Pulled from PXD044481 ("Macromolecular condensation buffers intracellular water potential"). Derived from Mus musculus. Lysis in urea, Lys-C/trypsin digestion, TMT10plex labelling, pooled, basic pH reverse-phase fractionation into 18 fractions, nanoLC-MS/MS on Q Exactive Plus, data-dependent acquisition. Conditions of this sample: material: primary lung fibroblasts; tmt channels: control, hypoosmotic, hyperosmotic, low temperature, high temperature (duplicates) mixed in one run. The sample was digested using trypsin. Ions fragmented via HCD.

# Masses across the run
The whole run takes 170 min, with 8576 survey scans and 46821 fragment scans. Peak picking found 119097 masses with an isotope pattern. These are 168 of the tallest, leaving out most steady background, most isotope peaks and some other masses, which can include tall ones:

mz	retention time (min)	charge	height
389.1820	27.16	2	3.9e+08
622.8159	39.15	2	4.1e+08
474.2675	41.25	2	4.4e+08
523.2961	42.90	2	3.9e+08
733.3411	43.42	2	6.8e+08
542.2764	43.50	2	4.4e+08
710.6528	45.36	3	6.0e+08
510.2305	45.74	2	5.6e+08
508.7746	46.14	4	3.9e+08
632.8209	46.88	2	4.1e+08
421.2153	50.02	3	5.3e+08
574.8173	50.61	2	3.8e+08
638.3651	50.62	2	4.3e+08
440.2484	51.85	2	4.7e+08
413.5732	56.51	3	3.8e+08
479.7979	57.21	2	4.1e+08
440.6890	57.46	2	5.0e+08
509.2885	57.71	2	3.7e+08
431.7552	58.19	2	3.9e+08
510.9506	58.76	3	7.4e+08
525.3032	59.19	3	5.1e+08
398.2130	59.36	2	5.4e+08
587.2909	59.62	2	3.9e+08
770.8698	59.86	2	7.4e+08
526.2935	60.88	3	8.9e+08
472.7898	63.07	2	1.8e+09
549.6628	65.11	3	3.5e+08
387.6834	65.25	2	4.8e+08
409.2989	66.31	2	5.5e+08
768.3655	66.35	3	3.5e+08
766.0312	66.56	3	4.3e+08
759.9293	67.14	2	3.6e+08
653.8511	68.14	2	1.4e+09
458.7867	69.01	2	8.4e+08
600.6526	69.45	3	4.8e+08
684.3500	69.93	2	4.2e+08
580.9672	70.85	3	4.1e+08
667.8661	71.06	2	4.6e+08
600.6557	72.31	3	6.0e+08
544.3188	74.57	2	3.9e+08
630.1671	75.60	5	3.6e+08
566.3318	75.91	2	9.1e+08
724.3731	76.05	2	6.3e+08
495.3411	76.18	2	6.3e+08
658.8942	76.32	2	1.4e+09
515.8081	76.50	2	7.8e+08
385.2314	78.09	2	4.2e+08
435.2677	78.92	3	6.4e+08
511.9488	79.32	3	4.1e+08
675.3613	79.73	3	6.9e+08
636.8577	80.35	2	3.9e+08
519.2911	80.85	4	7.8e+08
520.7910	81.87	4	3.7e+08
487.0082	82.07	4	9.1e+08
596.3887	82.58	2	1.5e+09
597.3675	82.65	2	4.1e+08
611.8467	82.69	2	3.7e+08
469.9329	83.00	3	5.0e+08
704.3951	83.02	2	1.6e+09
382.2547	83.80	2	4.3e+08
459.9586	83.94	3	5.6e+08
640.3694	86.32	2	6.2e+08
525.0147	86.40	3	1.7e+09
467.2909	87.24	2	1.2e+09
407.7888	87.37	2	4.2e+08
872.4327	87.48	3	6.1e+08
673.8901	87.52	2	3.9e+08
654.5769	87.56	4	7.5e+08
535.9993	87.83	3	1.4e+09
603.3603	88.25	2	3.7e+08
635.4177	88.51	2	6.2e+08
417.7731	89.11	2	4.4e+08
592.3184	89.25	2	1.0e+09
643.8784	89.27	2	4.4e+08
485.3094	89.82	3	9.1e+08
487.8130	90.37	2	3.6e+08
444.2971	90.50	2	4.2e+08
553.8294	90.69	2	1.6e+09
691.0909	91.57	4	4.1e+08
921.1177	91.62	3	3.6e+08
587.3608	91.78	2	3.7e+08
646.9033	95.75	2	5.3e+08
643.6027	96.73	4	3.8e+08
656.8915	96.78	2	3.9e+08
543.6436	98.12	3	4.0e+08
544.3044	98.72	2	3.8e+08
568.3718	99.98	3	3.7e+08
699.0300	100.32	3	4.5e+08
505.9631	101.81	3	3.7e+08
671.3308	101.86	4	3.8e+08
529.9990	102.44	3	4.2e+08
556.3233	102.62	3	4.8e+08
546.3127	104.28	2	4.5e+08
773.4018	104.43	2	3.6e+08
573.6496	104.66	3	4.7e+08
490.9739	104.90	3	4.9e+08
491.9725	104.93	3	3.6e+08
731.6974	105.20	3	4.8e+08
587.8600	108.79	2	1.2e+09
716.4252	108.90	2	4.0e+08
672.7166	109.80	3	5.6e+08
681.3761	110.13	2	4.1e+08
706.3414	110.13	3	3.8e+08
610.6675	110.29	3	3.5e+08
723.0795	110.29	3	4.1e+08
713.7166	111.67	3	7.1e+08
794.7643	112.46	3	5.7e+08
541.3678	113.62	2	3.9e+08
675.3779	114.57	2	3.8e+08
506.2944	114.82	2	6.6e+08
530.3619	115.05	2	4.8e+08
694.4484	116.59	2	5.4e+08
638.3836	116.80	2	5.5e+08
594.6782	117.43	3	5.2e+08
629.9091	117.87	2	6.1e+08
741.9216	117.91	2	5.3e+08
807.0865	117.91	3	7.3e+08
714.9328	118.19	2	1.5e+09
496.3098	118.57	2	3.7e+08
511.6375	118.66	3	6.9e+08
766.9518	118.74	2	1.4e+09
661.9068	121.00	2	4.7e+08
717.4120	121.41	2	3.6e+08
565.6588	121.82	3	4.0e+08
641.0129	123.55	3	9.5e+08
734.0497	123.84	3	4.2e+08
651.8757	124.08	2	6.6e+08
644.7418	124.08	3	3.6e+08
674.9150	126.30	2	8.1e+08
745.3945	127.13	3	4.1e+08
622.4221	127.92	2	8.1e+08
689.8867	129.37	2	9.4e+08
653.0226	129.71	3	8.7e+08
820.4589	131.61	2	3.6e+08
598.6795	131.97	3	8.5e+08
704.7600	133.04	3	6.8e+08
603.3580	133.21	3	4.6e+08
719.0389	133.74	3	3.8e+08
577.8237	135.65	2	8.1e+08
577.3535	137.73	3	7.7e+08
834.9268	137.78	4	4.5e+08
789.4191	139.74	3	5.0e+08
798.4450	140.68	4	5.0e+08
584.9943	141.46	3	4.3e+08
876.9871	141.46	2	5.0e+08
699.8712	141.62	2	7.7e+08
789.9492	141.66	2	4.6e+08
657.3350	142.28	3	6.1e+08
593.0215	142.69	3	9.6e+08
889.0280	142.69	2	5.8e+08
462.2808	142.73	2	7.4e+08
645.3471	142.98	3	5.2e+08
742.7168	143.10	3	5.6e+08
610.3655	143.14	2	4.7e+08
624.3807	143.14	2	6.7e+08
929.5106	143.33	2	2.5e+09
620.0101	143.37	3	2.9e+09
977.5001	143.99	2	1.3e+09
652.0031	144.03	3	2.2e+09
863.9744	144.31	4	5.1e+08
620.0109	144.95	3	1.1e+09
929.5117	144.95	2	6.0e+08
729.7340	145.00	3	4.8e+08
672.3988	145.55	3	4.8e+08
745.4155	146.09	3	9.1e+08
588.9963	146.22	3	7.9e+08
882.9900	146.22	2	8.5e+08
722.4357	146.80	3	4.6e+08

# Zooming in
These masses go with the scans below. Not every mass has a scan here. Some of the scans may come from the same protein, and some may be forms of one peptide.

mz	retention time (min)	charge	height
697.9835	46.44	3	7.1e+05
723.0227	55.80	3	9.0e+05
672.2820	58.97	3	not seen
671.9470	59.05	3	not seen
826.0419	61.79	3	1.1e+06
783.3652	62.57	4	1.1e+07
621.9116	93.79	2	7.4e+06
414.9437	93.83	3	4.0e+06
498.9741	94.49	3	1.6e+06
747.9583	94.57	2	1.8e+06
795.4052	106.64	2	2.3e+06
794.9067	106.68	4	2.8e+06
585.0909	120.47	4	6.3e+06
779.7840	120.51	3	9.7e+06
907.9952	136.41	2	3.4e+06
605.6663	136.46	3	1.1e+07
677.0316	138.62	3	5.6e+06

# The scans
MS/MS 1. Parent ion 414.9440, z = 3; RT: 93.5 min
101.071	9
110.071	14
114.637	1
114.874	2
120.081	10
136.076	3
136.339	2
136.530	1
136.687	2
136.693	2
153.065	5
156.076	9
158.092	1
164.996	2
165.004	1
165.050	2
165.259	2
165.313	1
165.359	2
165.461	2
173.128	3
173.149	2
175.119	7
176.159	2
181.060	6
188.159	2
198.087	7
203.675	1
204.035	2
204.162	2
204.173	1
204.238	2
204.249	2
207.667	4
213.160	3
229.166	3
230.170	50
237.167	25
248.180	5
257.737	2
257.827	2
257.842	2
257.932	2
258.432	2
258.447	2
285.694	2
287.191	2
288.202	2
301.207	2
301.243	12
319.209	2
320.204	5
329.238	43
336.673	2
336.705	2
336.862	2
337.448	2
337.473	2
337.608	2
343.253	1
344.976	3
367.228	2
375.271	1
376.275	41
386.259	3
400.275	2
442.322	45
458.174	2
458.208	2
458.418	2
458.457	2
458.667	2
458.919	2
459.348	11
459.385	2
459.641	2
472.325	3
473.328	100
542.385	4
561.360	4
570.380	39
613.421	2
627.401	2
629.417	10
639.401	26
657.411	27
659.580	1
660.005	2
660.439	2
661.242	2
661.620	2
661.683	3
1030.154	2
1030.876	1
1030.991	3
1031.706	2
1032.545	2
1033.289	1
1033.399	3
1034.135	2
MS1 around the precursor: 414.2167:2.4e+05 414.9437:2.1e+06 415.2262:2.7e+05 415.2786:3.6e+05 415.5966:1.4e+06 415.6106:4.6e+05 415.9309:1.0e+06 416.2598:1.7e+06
Rank 1: (+229.16)-VIQSLPK(+229.16)
Confidence in the match: 95%
Matched peaks: 101.071 Q immonium, 230.170 whole tag, 237.167 y2^2, 301.243 a1, 329.238 b1, 376.275 y1, 442.322 b2, 473.328 y2, 542.385 a3, 570.380 b3, 629.417 a4, 639.401 b4-18, 657.411 b4

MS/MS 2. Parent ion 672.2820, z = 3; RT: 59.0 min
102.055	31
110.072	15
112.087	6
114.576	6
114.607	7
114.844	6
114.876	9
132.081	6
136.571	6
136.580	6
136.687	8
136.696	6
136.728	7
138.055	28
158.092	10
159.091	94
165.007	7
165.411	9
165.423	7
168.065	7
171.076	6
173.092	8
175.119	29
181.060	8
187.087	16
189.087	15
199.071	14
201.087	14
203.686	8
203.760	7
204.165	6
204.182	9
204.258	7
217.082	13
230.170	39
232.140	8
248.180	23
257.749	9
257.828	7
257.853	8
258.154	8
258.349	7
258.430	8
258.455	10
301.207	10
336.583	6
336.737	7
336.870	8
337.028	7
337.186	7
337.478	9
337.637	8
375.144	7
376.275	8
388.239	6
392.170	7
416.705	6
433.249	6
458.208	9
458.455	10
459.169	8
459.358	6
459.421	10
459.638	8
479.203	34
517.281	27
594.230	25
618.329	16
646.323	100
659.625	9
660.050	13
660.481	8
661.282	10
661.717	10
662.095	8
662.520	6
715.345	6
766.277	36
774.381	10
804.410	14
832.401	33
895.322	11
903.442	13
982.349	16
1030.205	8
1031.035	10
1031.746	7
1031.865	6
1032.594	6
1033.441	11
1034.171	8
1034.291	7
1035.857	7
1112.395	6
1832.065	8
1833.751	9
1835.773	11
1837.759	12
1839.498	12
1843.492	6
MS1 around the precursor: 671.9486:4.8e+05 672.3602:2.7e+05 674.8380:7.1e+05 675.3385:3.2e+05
Rank 1: (+229.16)-ASEEWAESEGDDSC(+57.02)GR selected as M+1
Confidence in the match: 99%
Matched peaks: 102.055 E immonium, 112.087 R-17 immonium, 158.092 y1-17, 159.091 W immonium, 175.119 y1, 230.170 whole tag, 232.140 y2, 301.207 b1, 375.144 y3-17, 388.239 b2, 392.170 y3, 479.203 y4, 517.281 b3, 594.230 y5, 618.329 a4, 646.323 b4, 766.277 y7, 804.410 a5, 832.401 b5, 895.322 y8, 903.442 b6, 982.349 y9

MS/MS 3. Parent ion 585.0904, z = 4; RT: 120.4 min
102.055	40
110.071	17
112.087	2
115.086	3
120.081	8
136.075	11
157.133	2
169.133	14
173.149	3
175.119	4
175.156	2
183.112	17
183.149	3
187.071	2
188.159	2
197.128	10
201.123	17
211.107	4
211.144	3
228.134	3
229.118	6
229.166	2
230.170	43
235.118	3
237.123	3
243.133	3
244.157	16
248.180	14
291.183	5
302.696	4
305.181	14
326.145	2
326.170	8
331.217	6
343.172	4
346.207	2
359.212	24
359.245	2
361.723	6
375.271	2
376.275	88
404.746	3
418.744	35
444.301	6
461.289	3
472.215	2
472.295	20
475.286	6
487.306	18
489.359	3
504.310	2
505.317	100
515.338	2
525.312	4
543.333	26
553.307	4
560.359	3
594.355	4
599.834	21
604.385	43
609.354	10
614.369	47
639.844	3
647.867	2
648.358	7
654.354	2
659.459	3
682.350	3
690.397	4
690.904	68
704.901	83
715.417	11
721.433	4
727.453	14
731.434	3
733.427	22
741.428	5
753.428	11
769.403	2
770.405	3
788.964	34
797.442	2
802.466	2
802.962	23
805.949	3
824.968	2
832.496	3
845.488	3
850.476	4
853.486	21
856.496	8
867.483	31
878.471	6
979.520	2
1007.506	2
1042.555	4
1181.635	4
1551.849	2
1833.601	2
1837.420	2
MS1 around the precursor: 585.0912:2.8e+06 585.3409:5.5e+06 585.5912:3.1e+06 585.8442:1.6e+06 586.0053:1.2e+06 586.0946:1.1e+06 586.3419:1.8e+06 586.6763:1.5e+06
Rank 1: (+229.16)-EIAALEGERPLPVEVEK(+229.16)
Confidence in the match: 99%
Matched peaks: 102.055 E immonium, 112.087 R-17 immonium, 169.133 internal PV-28, 183.149 internal PL-28, 187.071 internal EG, 197.128 internal PV, 201.123 internal VE-28, 211.107 internal VE-18, 211.144 internal PL, 229.118 internal VE, 230.170 whole tag, 243.133 internal LE, 244.157 y2-18^2, 302.696 y3^2, 326.170 internal PVE, 331.217 a1, 343.172 internal GER, 359.212 b1, 359.245 y1-17, 376.275 y1, 444.301 a2, 472.215 internal EGER, 472.295 b2, 487.306 y2-18, 505.317 y2, 515.338 a3, 543.333 b3, 599.834 b9^2, 604.385 y3, 614.369 b4, 639.844 b10-17^2, 648.358 b10^2, 704.901 b11^2, 715.417 y4-18, 727.453 b5, 733.427 y4, 741.428 y11^2, 753.428 b12^2, 797.442 y12-17^2, 802.962 b13^2, 805.949 y12^2, 832.496 y5, 853.486 y13-18^2, 856.496 b6, 867.483 b14^2, 1042.555 b8, 1181.635 b9-17

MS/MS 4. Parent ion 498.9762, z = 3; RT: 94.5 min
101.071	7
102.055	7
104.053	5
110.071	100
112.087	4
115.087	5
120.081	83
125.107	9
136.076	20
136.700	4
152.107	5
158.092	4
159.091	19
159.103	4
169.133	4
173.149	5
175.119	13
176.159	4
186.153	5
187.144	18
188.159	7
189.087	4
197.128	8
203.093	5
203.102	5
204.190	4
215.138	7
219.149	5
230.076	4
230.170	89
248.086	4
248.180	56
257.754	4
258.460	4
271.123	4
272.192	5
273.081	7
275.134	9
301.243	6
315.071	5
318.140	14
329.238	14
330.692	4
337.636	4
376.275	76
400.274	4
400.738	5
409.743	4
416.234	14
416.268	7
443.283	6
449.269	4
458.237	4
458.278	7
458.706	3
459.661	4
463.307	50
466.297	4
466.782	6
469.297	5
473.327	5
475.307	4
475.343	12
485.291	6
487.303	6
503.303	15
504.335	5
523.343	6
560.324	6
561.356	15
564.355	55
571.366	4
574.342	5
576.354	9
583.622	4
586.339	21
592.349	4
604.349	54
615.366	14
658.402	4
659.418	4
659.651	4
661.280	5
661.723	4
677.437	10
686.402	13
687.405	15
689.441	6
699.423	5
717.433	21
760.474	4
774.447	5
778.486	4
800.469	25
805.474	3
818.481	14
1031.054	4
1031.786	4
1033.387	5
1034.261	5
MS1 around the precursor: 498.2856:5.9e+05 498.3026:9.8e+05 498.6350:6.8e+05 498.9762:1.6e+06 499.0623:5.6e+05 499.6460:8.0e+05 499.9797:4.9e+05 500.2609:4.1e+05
Rank 1: (+229.16)-VSSTLTLTSK(+229.16)
Confidence in the match: 99%
Matched peaks: 230.170 whole tag, 301.243 a1, 329.238 b1, 376.275 y1, 416.268 b2, 463.307 y2, 475.307 a3, 485.291 b3-18, 503.303 b3, 564.355 y3, 576.354 a4, 586.339 b4-18, 604.349 b4, 677.437 y4, 689.441 a5, 699.423 b5-18, 717.433 b5, 760.474 y5-18, 778.486 y5, 800.469 b6-18, 818.481 b6

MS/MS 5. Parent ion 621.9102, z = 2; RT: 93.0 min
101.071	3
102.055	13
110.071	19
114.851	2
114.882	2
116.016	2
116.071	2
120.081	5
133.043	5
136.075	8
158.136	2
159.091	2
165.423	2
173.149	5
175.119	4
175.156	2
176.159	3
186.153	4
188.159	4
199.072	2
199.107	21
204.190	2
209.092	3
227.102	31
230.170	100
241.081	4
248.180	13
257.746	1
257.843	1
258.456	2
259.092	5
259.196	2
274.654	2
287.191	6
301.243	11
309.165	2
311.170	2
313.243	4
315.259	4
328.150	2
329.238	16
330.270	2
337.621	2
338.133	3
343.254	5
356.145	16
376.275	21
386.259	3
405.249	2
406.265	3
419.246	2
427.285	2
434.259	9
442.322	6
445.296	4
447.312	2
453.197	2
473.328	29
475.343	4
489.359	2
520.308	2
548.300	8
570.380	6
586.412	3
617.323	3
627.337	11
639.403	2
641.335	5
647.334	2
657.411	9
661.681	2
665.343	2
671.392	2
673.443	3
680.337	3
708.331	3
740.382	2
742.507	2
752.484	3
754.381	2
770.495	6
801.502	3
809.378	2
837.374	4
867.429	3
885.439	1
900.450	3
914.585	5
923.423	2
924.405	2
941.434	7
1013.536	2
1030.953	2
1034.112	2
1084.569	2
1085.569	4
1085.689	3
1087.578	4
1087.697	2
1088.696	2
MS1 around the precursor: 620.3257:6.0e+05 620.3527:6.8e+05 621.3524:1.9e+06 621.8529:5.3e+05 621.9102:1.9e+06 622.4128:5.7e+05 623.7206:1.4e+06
The same neutral mass as scan 1, in a different charge state and at about the same time. Shared peaks include scan 1's b1, b2, b3, b4, y1 and y2.
Rank 1: (+229.16)-VIQSLPK(+229.16)
Confidence in the match: 99%
Matched peaks: 101.071 Q immonium, 230.170 whole tag, 301.243 a1, 329.238 b1, 376.275 y1, 442.322 b2, 473.328 y2, 570.380 b3, 586.412 y3, 639.403 b4-18, 657.411 b4, 673.443 y4, 752.484 b5-18, 770.495 b5, 801.502 y5, 914.585 y6

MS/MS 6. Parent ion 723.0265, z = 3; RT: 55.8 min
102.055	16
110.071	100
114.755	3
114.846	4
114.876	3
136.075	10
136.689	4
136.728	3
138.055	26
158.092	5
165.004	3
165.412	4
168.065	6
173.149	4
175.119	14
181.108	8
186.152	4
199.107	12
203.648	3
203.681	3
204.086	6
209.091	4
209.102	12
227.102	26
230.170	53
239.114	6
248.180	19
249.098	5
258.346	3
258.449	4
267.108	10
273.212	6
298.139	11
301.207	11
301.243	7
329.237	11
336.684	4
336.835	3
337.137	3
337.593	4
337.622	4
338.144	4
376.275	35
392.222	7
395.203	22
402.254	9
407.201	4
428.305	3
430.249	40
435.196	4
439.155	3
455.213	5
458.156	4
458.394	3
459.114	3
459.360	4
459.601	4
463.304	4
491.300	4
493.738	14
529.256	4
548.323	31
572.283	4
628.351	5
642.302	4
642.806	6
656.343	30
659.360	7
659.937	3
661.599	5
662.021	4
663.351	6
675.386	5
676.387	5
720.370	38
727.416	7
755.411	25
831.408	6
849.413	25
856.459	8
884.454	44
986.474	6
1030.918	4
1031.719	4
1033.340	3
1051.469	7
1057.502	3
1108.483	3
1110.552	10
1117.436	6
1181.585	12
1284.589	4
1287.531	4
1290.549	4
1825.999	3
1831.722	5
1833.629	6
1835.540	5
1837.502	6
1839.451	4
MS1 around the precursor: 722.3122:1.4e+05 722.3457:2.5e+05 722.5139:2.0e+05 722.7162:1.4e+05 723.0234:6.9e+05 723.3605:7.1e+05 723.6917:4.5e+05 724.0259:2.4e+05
Rank 1: (+229.16)-AEPEVEPEAHEGDGDK(+229.16)
Confidence in the match: 90%
Matched peaks: 102.055 E immonium, 110.071 H immonium, 181.108 internal AH-28, 199.107 internal EP-28, 209.091 internal EP-18, 209.102 internal AH, 227.102 internal EP, 230.170 whole tag, 239.114 internal HE-28, 249.098 internal HE-18, 267.108 internal HE, 273.212 a1, 298.139 internal PEA, 301.207 b1, 338.144 internal EAH, 376.275 y1, 402.254 a2, 430.249 b2, 435.196 internal PEAH, 439.155 internal HEGD, 455.213 internal EPEV, 491.300 y2, 493.738 y7^2, 529.256 y8^2, 548.323 y3, 628.351 a4, 642.302 y10^2, 642.806 y10^2 iso1, 656.343 b4, 663.351 y4, 720.370 y5, 727.416 a5, 755.411 b5, 831.408 y6-18, 849.413 y6, 856.459 a6, 884.454 b6, 986.474 y7, 1057.502 y8, 1110.552 b8, 1181.585 b9

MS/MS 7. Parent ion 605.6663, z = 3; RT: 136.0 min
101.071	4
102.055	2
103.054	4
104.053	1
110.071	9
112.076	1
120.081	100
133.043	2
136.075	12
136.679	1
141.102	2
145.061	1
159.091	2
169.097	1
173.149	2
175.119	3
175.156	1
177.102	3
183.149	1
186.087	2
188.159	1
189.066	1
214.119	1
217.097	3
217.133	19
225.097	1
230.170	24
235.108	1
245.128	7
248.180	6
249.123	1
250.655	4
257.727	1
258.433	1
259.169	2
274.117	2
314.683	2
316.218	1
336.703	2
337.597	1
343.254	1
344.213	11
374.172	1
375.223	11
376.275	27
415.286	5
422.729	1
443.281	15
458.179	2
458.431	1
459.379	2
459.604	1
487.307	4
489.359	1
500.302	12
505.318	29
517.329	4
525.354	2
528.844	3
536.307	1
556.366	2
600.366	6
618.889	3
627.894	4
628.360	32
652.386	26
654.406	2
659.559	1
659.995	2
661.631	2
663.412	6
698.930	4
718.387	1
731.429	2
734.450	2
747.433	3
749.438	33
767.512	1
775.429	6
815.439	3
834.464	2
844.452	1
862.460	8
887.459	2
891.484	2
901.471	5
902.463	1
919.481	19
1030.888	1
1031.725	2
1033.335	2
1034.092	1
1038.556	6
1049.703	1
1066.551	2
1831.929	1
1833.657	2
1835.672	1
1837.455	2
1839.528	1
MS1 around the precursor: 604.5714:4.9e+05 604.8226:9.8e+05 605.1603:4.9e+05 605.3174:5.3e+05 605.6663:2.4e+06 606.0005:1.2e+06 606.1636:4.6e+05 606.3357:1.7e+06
Rank 1: (+229.16)-NVGQFSGFPFEK(+229.16)
Confidence in the match: 99%
Matched peaks: 101.071 Q immonium, 102.055 E immonium, 120.081 F immonium, 145.061 internal SG, 186.087 internal GQ, 217.097 internal FS-18, 217.133 internal FP-28, 230.170 whole tag, 235.108 internal FS, 245.128 internal FP, 316.218 a1, 344.213 b1, 374.172 internal PFE, 375.223 y4^2, 376.275 y1, 415.286 a2, 443.281 b2, 487.307 y2-18, 500.302 b3, 505.318 y2, 600.366 a4, 628.360 b4, 652.386 y3, 731.429 y4-18, 747.433 a5, 749.438 y4, 775.429 b5, 834.464 a6, 844.452 b6-18, 862.460 b6, 891.484 a7, 901.471 b7-18, 902.463 b7-17, 919.481 b7, 1038.556 a8, 1066.551 b8

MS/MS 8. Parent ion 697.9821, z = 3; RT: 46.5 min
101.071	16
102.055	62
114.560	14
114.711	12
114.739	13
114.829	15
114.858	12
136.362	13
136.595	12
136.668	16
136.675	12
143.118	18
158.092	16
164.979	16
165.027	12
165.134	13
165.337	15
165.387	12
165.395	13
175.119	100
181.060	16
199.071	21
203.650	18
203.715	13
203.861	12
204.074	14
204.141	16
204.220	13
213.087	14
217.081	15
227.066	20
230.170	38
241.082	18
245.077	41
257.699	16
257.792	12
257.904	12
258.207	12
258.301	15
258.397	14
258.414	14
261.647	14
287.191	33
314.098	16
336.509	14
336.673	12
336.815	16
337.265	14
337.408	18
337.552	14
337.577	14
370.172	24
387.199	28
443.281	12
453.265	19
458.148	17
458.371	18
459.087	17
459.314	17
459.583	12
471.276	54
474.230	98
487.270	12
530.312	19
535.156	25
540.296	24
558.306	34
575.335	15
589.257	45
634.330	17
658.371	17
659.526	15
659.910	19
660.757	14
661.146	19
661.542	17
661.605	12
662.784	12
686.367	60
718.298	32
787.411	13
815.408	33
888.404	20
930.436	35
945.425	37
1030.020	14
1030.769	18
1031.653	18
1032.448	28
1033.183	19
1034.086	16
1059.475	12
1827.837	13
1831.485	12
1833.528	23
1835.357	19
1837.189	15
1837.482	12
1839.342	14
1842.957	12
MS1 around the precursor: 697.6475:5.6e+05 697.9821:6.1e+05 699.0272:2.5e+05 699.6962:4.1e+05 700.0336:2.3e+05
Rank 1: (+229.16)-GPSSQEDESGGLEDSPDR selected as M+1
Confidence in the match: 99%
Matched peaks: 101.071 Q immonium, 102.055 E immonium, 158.092 y1-17, 175.119 y1, 230.170 whole tag, 287.191 b1, 370.172 y3-17, 387.199 y3, 443.281 a3, 453.265 b3-18, 471.276 b3, 474.230 y4, 530.312 a4, 540.296 b4-18, 558.306 b4, 589.257 y5, 658.371 a5, 686.367 b5, 718.298 y6, 787.411 a6, 815.408 b6, 888.404 y8, 930.436 b7, 945.425 y9, 1059.475 b8

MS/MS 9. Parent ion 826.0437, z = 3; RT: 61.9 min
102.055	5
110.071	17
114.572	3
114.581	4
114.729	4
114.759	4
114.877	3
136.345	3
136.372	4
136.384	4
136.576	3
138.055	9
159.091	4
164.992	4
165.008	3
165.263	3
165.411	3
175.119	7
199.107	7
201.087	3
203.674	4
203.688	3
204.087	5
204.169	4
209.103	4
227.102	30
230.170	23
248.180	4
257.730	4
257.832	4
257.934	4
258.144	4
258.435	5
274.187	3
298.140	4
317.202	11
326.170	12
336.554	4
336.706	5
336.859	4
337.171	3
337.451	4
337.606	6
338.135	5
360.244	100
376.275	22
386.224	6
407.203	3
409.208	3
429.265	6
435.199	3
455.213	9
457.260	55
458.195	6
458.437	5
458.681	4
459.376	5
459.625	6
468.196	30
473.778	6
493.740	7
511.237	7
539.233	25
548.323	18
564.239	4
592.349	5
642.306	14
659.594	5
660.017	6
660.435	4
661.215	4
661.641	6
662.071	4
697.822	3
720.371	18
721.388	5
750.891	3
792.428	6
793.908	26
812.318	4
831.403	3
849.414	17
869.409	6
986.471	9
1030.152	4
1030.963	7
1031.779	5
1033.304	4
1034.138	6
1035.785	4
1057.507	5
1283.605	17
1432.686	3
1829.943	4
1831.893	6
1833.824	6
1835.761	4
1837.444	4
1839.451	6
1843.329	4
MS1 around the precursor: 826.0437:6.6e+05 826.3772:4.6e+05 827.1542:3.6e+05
Compared with scan 6, the neutral mass is about 309.05 Da heavier. The peaks in common include scan 6's y1, y3, y5, y6, y7, y7^2, y8 and y10^2.
Rank 1: (+229.16)-SC(+47.98)AAEPEVEPEAHEGDGDK(+229.16)
Confidence in the match: 90%
Matched peaks: 102.055 E immonium, 110.071 H immonium, 230.170 whole tag, 298.140 internal AEP, 317.202 b1, 326.170 internal PEV, 376.275 y1, 435.199 internal PEAH, 455.213 internal EPEV, 468.196 b2, 493.740 y7^2, 511.237 a3, 539.233 b3, 548.323 y3, 564.239 internal PEAHE, 642.306 y10^2, 697.822 y11-18^2, 720.371 y5, 831.403 y6-18, 849.414 y6, 869.409 y14^2, 986.471 y7, 1057.507 y8, 1283.605 y10

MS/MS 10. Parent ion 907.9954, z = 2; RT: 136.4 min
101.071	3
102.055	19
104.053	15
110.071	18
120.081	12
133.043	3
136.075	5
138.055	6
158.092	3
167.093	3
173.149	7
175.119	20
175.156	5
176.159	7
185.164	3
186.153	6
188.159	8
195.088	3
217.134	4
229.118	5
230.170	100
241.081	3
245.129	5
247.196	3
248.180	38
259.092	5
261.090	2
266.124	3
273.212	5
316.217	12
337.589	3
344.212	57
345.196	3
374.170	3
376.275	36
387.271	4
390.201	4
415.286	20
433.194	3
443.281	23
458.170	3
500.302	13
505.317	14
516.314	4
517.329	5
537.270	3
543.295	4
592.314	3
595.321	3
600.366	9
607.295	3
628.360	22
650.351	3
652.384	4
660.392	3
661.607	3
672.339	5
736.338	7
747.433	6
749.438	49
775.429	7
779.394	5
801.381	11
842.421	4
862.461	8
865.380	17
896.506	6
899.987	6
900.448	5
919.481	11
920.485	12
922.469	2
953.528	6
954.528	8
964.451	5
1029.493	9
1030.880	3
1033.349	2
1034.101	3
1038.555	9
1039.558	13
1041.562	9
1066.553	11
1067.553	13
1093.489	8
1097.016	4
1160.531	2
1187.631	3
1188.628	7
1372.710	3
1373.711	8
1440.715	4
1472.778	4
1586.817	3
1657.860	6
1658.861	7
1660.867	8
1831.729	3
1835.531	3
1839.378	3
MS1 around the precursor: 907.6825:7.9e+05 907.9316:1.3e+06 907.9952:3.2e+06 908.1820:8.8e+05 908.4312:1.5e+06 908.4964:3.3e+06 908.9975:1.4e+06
The same neutral mass as scan 7, in a different charge state and at about the same time. The peaks in common include that scan's b5, b6, b7, b8, y1, y2, y3 and y4.
Rank 1: (+229.16)-NVGQFSGFPFEK(+229.16)
Confidence in the match: 99%
Matched peaks: 101.071 Q immonium, 102.055 E immonium, 120.081 F immonium, 230.170 whole tag, 316.217 a1, 344.212 b1, 374.170 internal PFE, 376.275 y1, 415.286 a2, 443.281 b2, 500.302 b3, 505.317 y2, 600.366 a4, 628.360 b4, 652.384 y3, 747.433 a5, 749.438 y4, 775.429 b5, 862.461 b6, 896.506 y5, 919.481 b7, 920.485 b7 iso1, 953.528 y6, 1038.555 a8, 1066.553 b8, 1067.553 b8 iso1, 1187.631 y8, 1372.710 y10

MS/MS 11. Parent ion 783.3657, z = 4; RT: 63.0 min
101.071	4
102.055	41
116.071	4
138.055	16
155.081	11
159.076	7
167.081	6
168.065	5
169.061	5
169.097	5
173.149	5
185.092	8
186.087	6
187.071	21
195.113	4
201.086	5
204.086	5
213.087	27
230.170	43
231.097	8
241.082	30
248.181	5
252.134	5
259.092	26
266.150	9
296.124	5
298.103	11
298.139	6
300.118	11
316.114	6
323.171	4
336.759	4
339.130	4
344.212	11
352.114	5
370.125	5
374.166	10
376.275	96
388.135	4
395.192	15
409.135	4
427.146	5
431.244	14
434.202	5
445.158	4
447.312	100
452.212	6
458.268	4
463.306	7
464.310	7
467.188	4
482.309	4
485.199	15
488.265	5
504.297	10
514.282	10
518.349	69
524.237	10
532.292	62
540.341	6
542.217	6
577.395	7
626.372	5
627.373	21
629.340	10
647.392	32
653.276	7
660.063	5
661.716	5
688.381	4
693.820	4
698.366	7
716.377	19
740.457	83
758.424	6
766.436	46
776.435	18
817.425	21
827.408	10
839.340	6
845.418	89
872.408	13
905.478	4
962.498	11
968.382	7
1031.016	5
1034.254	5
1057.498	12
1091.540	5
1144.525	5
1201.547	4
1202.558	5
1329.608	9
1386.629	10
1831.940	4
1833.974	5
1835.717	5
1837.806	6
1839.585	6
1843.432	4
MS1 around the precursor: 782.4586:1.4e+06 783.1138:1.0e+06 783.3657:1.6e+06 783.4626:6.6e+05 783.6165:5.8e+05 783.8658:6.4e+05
Rank 1: (+229.16)-NSTPSEPDSGQGPPAEEEEGEEEAAK(+229.16) selected as M+1
Confidence in the match: 99%
Matched peaks: 101.071 Q immonium, 102.055 E immonium, 155.081 internal GP, 159.076 internal EG-28, 167.081 internal PS-18, 169.061 internal EG-18, 169.097 internal PA, 185.092 internal PS, 186.087 internal GQ, 187.071 internal EG, 195.113 internal PP, 201.086 internal AE, 213.087 internal PD, 230.170 whole tag, 231.097 internal EE-28, 241.082 internal EE-18, 252.134 internal GPP, 259.092 internal EE, 266.150 internal PPA, 298.103 internal EEG-18, 298.139 internal PAE, 300.118 internal PDS, 316.114 internal EEG, 323.171 internal GPPA, 344.212 b1, 370.125 internal EEE-18, 376.275 y1, 388.135 internal EEE, 395.192 internal PPAE, 431.244 b2, 445.158 internal EEEG, 447.312 y2, 485.199 internal PDSGQ, 504.297 a3, 514.282 b3-18, 518.349 y3, 524.237 internal PPAEE, 532.292 b3, 542.217 internal PDSGQG, 629.340 b4, 647.392 y4, 653.276 internal PPAEEE, 688.381 a5, 698.366 b5-18, 716.377 b5, 758.424 y5-18, 776.435 y5, 817.425 a6, 827.408 b6-18, 845.418 b6, 872.408 y14^2, 905.478 y6, 962.498 y7, 1057.498 b8, 1091.540 y8, 1144.525 b9, 1201.547 b10, 1202.558 b10 iso1, 1329.608 b11, 1386.629 b12

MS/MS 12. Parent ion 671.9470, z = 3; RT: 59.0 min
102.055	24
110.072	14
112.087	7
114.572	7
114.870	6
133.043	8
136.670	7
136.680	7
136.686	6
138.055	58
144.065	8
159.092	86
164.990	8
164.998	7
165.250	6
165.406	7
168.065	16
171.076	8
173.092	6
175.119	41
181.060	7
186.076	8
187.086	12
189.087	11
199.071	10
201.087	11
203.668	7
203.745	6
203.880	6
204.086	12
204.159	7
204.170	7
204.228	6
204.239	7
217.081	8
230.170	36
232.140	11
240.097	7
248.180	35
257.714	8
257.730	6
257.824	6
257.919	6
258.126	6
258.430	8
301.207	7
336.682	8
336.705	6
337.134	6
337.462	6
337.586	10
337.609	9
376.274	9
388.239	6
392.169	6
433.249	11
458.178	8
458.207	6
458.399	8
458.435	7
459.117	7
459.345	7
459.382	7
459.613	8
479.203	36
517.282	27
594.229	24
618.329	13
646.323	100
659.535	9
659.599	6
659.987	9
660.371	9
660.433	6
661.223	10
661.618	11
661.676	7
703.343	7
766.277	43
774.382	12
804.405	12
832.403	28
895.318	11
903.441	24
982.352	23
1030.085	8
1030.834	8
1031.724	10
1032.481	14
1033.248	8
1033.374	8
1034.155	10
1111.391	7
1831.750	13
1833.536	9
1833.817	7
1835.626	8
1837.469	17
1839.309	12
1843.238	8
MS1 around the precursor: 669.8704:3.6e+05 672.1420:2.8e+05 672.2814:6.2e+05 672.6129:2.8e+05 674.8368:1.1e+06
Rank 1: (+229.16)-ASEEWAESEGDDSC(+57.02)GR
Confidence in the match: 99%
Matched peaks: 102.055 E immonium, 112.087 R-17 immonium, 133.043 C(cam) immonium, 159.092 W immonium, 175.119 y1, 230.170 whole tag, 232.140 y2, 301.207 b1, 388.239 b2, 392.169 y3, 479.203 y4, 517.282 b3, 594.229 y5, 618.329 a4, 646.323 b4, 766.277 y7, 804.405 a5, 832.403 b5, 895.318 y8, 903.441 b6, 982.352 y9, 1032.481 b7, 1111.391 y10

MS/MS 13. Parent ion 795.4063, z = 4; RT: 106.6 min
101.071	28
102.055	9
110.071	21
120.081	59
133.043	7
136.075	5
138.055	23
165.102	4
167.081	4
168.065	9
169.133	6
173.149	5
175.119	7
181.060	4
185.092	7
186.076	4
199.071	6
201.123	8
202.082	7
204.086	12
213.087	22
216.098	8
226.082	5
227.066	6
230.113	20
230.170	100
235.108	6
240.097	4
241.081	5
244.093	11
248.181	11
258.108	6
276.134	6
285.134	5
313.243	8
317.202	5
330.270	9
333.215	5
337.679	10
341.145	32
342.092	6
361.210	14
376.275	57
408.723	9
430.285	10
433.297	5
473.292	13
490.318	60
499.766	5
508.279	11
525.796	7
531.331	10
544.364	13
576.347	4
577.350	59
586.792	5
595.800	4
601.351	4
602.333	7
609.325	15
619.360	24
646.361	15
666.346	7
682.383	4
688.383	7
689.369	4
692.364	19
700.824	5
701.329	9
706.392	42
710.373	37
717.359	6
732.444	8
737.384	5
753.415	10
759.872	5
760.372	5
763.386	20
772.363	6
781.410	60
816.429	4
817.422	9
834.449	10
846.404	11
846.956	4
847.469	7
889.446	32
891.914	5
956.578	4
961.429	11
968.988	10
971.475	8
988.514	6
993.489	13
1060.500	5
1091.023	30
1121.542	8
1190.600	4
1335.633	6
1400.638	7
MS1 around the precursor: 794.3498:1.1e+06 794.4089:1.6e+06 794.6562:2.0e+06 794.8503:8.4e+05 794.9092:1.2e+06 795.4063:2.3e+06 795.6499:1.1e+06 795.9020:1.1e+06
Rank 1: (+229.16)-SLTDQDVNSLAAQHFESQQDLENK(+229.16) selected as M+3
Confidence in the match: 98%
Matched peaks: 101.071 Q immonium, 102.055 E immonium, 110.071 H immonium, 120.081 F immonium, 230.170 whole tag, 317.202 b1, 376.275 y1, 430.285 b2, 473.292 y2-17, 490.318 y2, 531.331 b3, 601.351 y3-18, 602.333 y3-17, 619.360 y3, 646.361 b4, 732.444 y4, 847.469 y5, 889.446 b6, 988.514 b7, 993.489 b16^2

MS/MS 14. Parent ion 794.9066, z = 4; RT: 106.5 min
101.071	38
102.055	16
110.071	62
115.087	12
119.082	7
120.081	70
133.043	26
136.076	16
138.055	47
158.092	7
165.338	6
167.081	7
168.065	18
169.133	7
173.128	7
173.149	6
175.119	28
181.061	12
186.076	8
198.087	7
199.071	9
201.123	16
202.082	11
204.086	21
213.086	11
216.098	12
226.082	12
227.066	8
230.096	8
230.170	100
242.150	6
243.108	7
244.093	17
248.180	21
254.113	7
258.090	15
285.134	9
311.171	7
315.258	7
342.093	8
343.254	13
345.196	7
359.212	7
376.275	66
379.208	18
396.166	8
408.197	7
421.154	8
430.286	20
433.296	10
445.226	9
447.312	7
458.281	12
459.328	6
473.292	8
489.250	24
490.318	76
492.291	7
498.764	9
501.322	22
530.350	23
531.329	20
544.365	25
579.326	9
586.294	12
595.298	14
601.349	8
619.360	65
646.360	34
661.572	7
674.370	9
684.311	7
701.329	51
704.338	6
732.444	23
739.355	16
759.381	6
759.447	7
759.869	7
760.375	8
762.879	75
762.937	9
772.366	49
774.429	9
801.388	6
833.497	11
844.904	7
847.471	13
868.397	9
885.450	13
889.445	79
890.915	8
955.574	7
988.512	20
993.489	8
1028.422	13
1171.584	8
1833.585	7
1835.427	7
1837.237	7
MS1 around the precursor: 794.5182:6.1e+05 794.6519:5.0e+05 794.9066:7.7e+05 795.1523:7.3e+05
Rank 1: (+229.16)-SLTDQDVNSLAAQHFESQQDLENK(+229.16) selected as M+1
Confidence in the match: 98%
Matched peaks: 101.071 Q immonium, 102.055 E immonium, 110.071 H immonium, 120.081 F immonium, 230.170 whole tag, 376.275 y1, 408.197 internal AAQH, 430.286 b2, 473.292 y2-17, 490.318 y2, 531.329 b3, 601.349 y3-18, 619.360 y3, 646.360 b4, 732.444 y4, 847.471 y5, 889.445 b6, 988.512 b7, 993.489 b16^2, 1171.584 b9-18

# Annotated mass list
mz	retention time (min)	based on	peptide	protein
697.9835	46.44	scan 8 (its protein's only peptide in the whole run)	(+229.16)-GPSSQEDESGGLEDSPDR selected as M+1	Epb41l1 (rests on one peptide)
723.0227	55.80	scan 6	(+229.16)-AEPEVEPEAHEGDGDK(+229.16)	Hdgf
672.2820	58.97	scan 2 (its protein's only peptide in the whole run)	(+229.16)-ASEEWAESEGDDSC(+57.02)GR selected as M+1	Ice1 (rests on one peptide)
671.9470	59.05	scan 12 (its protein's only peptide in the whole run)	(+229.16)-ASEEWAESEGDDSC(+57.02)GR	Ice1 (rests on one peptide)
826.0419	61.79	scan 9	(+229.16)-SC(+47.98)AAEPEVEPEAHEGDGDK(+229.16)	Hdgf
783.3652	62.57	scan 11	(+229.16)-NSTPSEPDSGQGPPAEEEEGEEEAAK(+229.16) selected as M+1	Hdgf
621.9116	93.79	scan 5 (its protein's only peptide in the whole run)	(+229.16)-VIQSLPK(+229.16)	Acbd5 (rests on one peptide)
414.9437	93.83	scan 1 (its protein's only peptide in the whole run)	(+229.16)-VIQSLPK(+229.16)	Acbd5 (rests on one peptide)
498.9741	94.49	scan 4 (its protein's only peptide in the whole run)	(+229.16)-VSSTLTLTSK(+229.16)	Ferry3 (rests on one peptide)
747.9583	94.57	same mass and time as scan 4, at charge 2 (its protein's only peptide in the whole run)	(+229.16)-VSSTLTLTSK(+229.16)	Ferry3 (rests on one peptide)
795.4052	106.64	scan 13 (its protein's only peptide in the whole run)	(+229.16)-SLTDQDVNSLAAQHFESQQDLENK(+229.16) selected as M+3	Ferry3 (rests on one peptide)
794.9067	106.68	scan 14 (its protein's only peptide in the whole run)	(+229.16)-SLTDQDVNSLAAQHFESQQDLENK(+229.16) selected as M+1	Ferry3 (rests on one peptide)
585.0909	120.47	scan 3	(+229.16)-EIAALEGERPLPVEVEK(+229.16)	Hdgf
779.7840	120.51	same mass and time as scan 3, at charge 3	(+229.16)-EIAALEGERPLPVEVEK(+229.16)	Hdgf
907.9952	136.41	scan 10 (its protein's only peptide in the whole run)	(+229.16)-NVGQFSGFPFEK(+229.16)	Dek (rests on one peptide)
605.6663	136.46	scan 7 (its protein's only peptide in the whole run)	(+229.16)-NVGQFSGFPFEK(+229.16)	Dek (rests on one peptide)
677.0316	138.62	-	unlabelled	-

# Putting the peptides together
- Scans 3, 6, 9 and 11: 4 peptides of Hepatoma-derived growth factor (Hdgf, P51859). These scans cover residues 107-125 and 181-223 of its 237 residues.
- Scans 4, 13 and 14: 2 peptides of FERRY endosomal RAB5 effector complex subunit 3 (Ferry3, Q91YN0). These scans cover residues 184-207 and 542-551 of its 552 residues.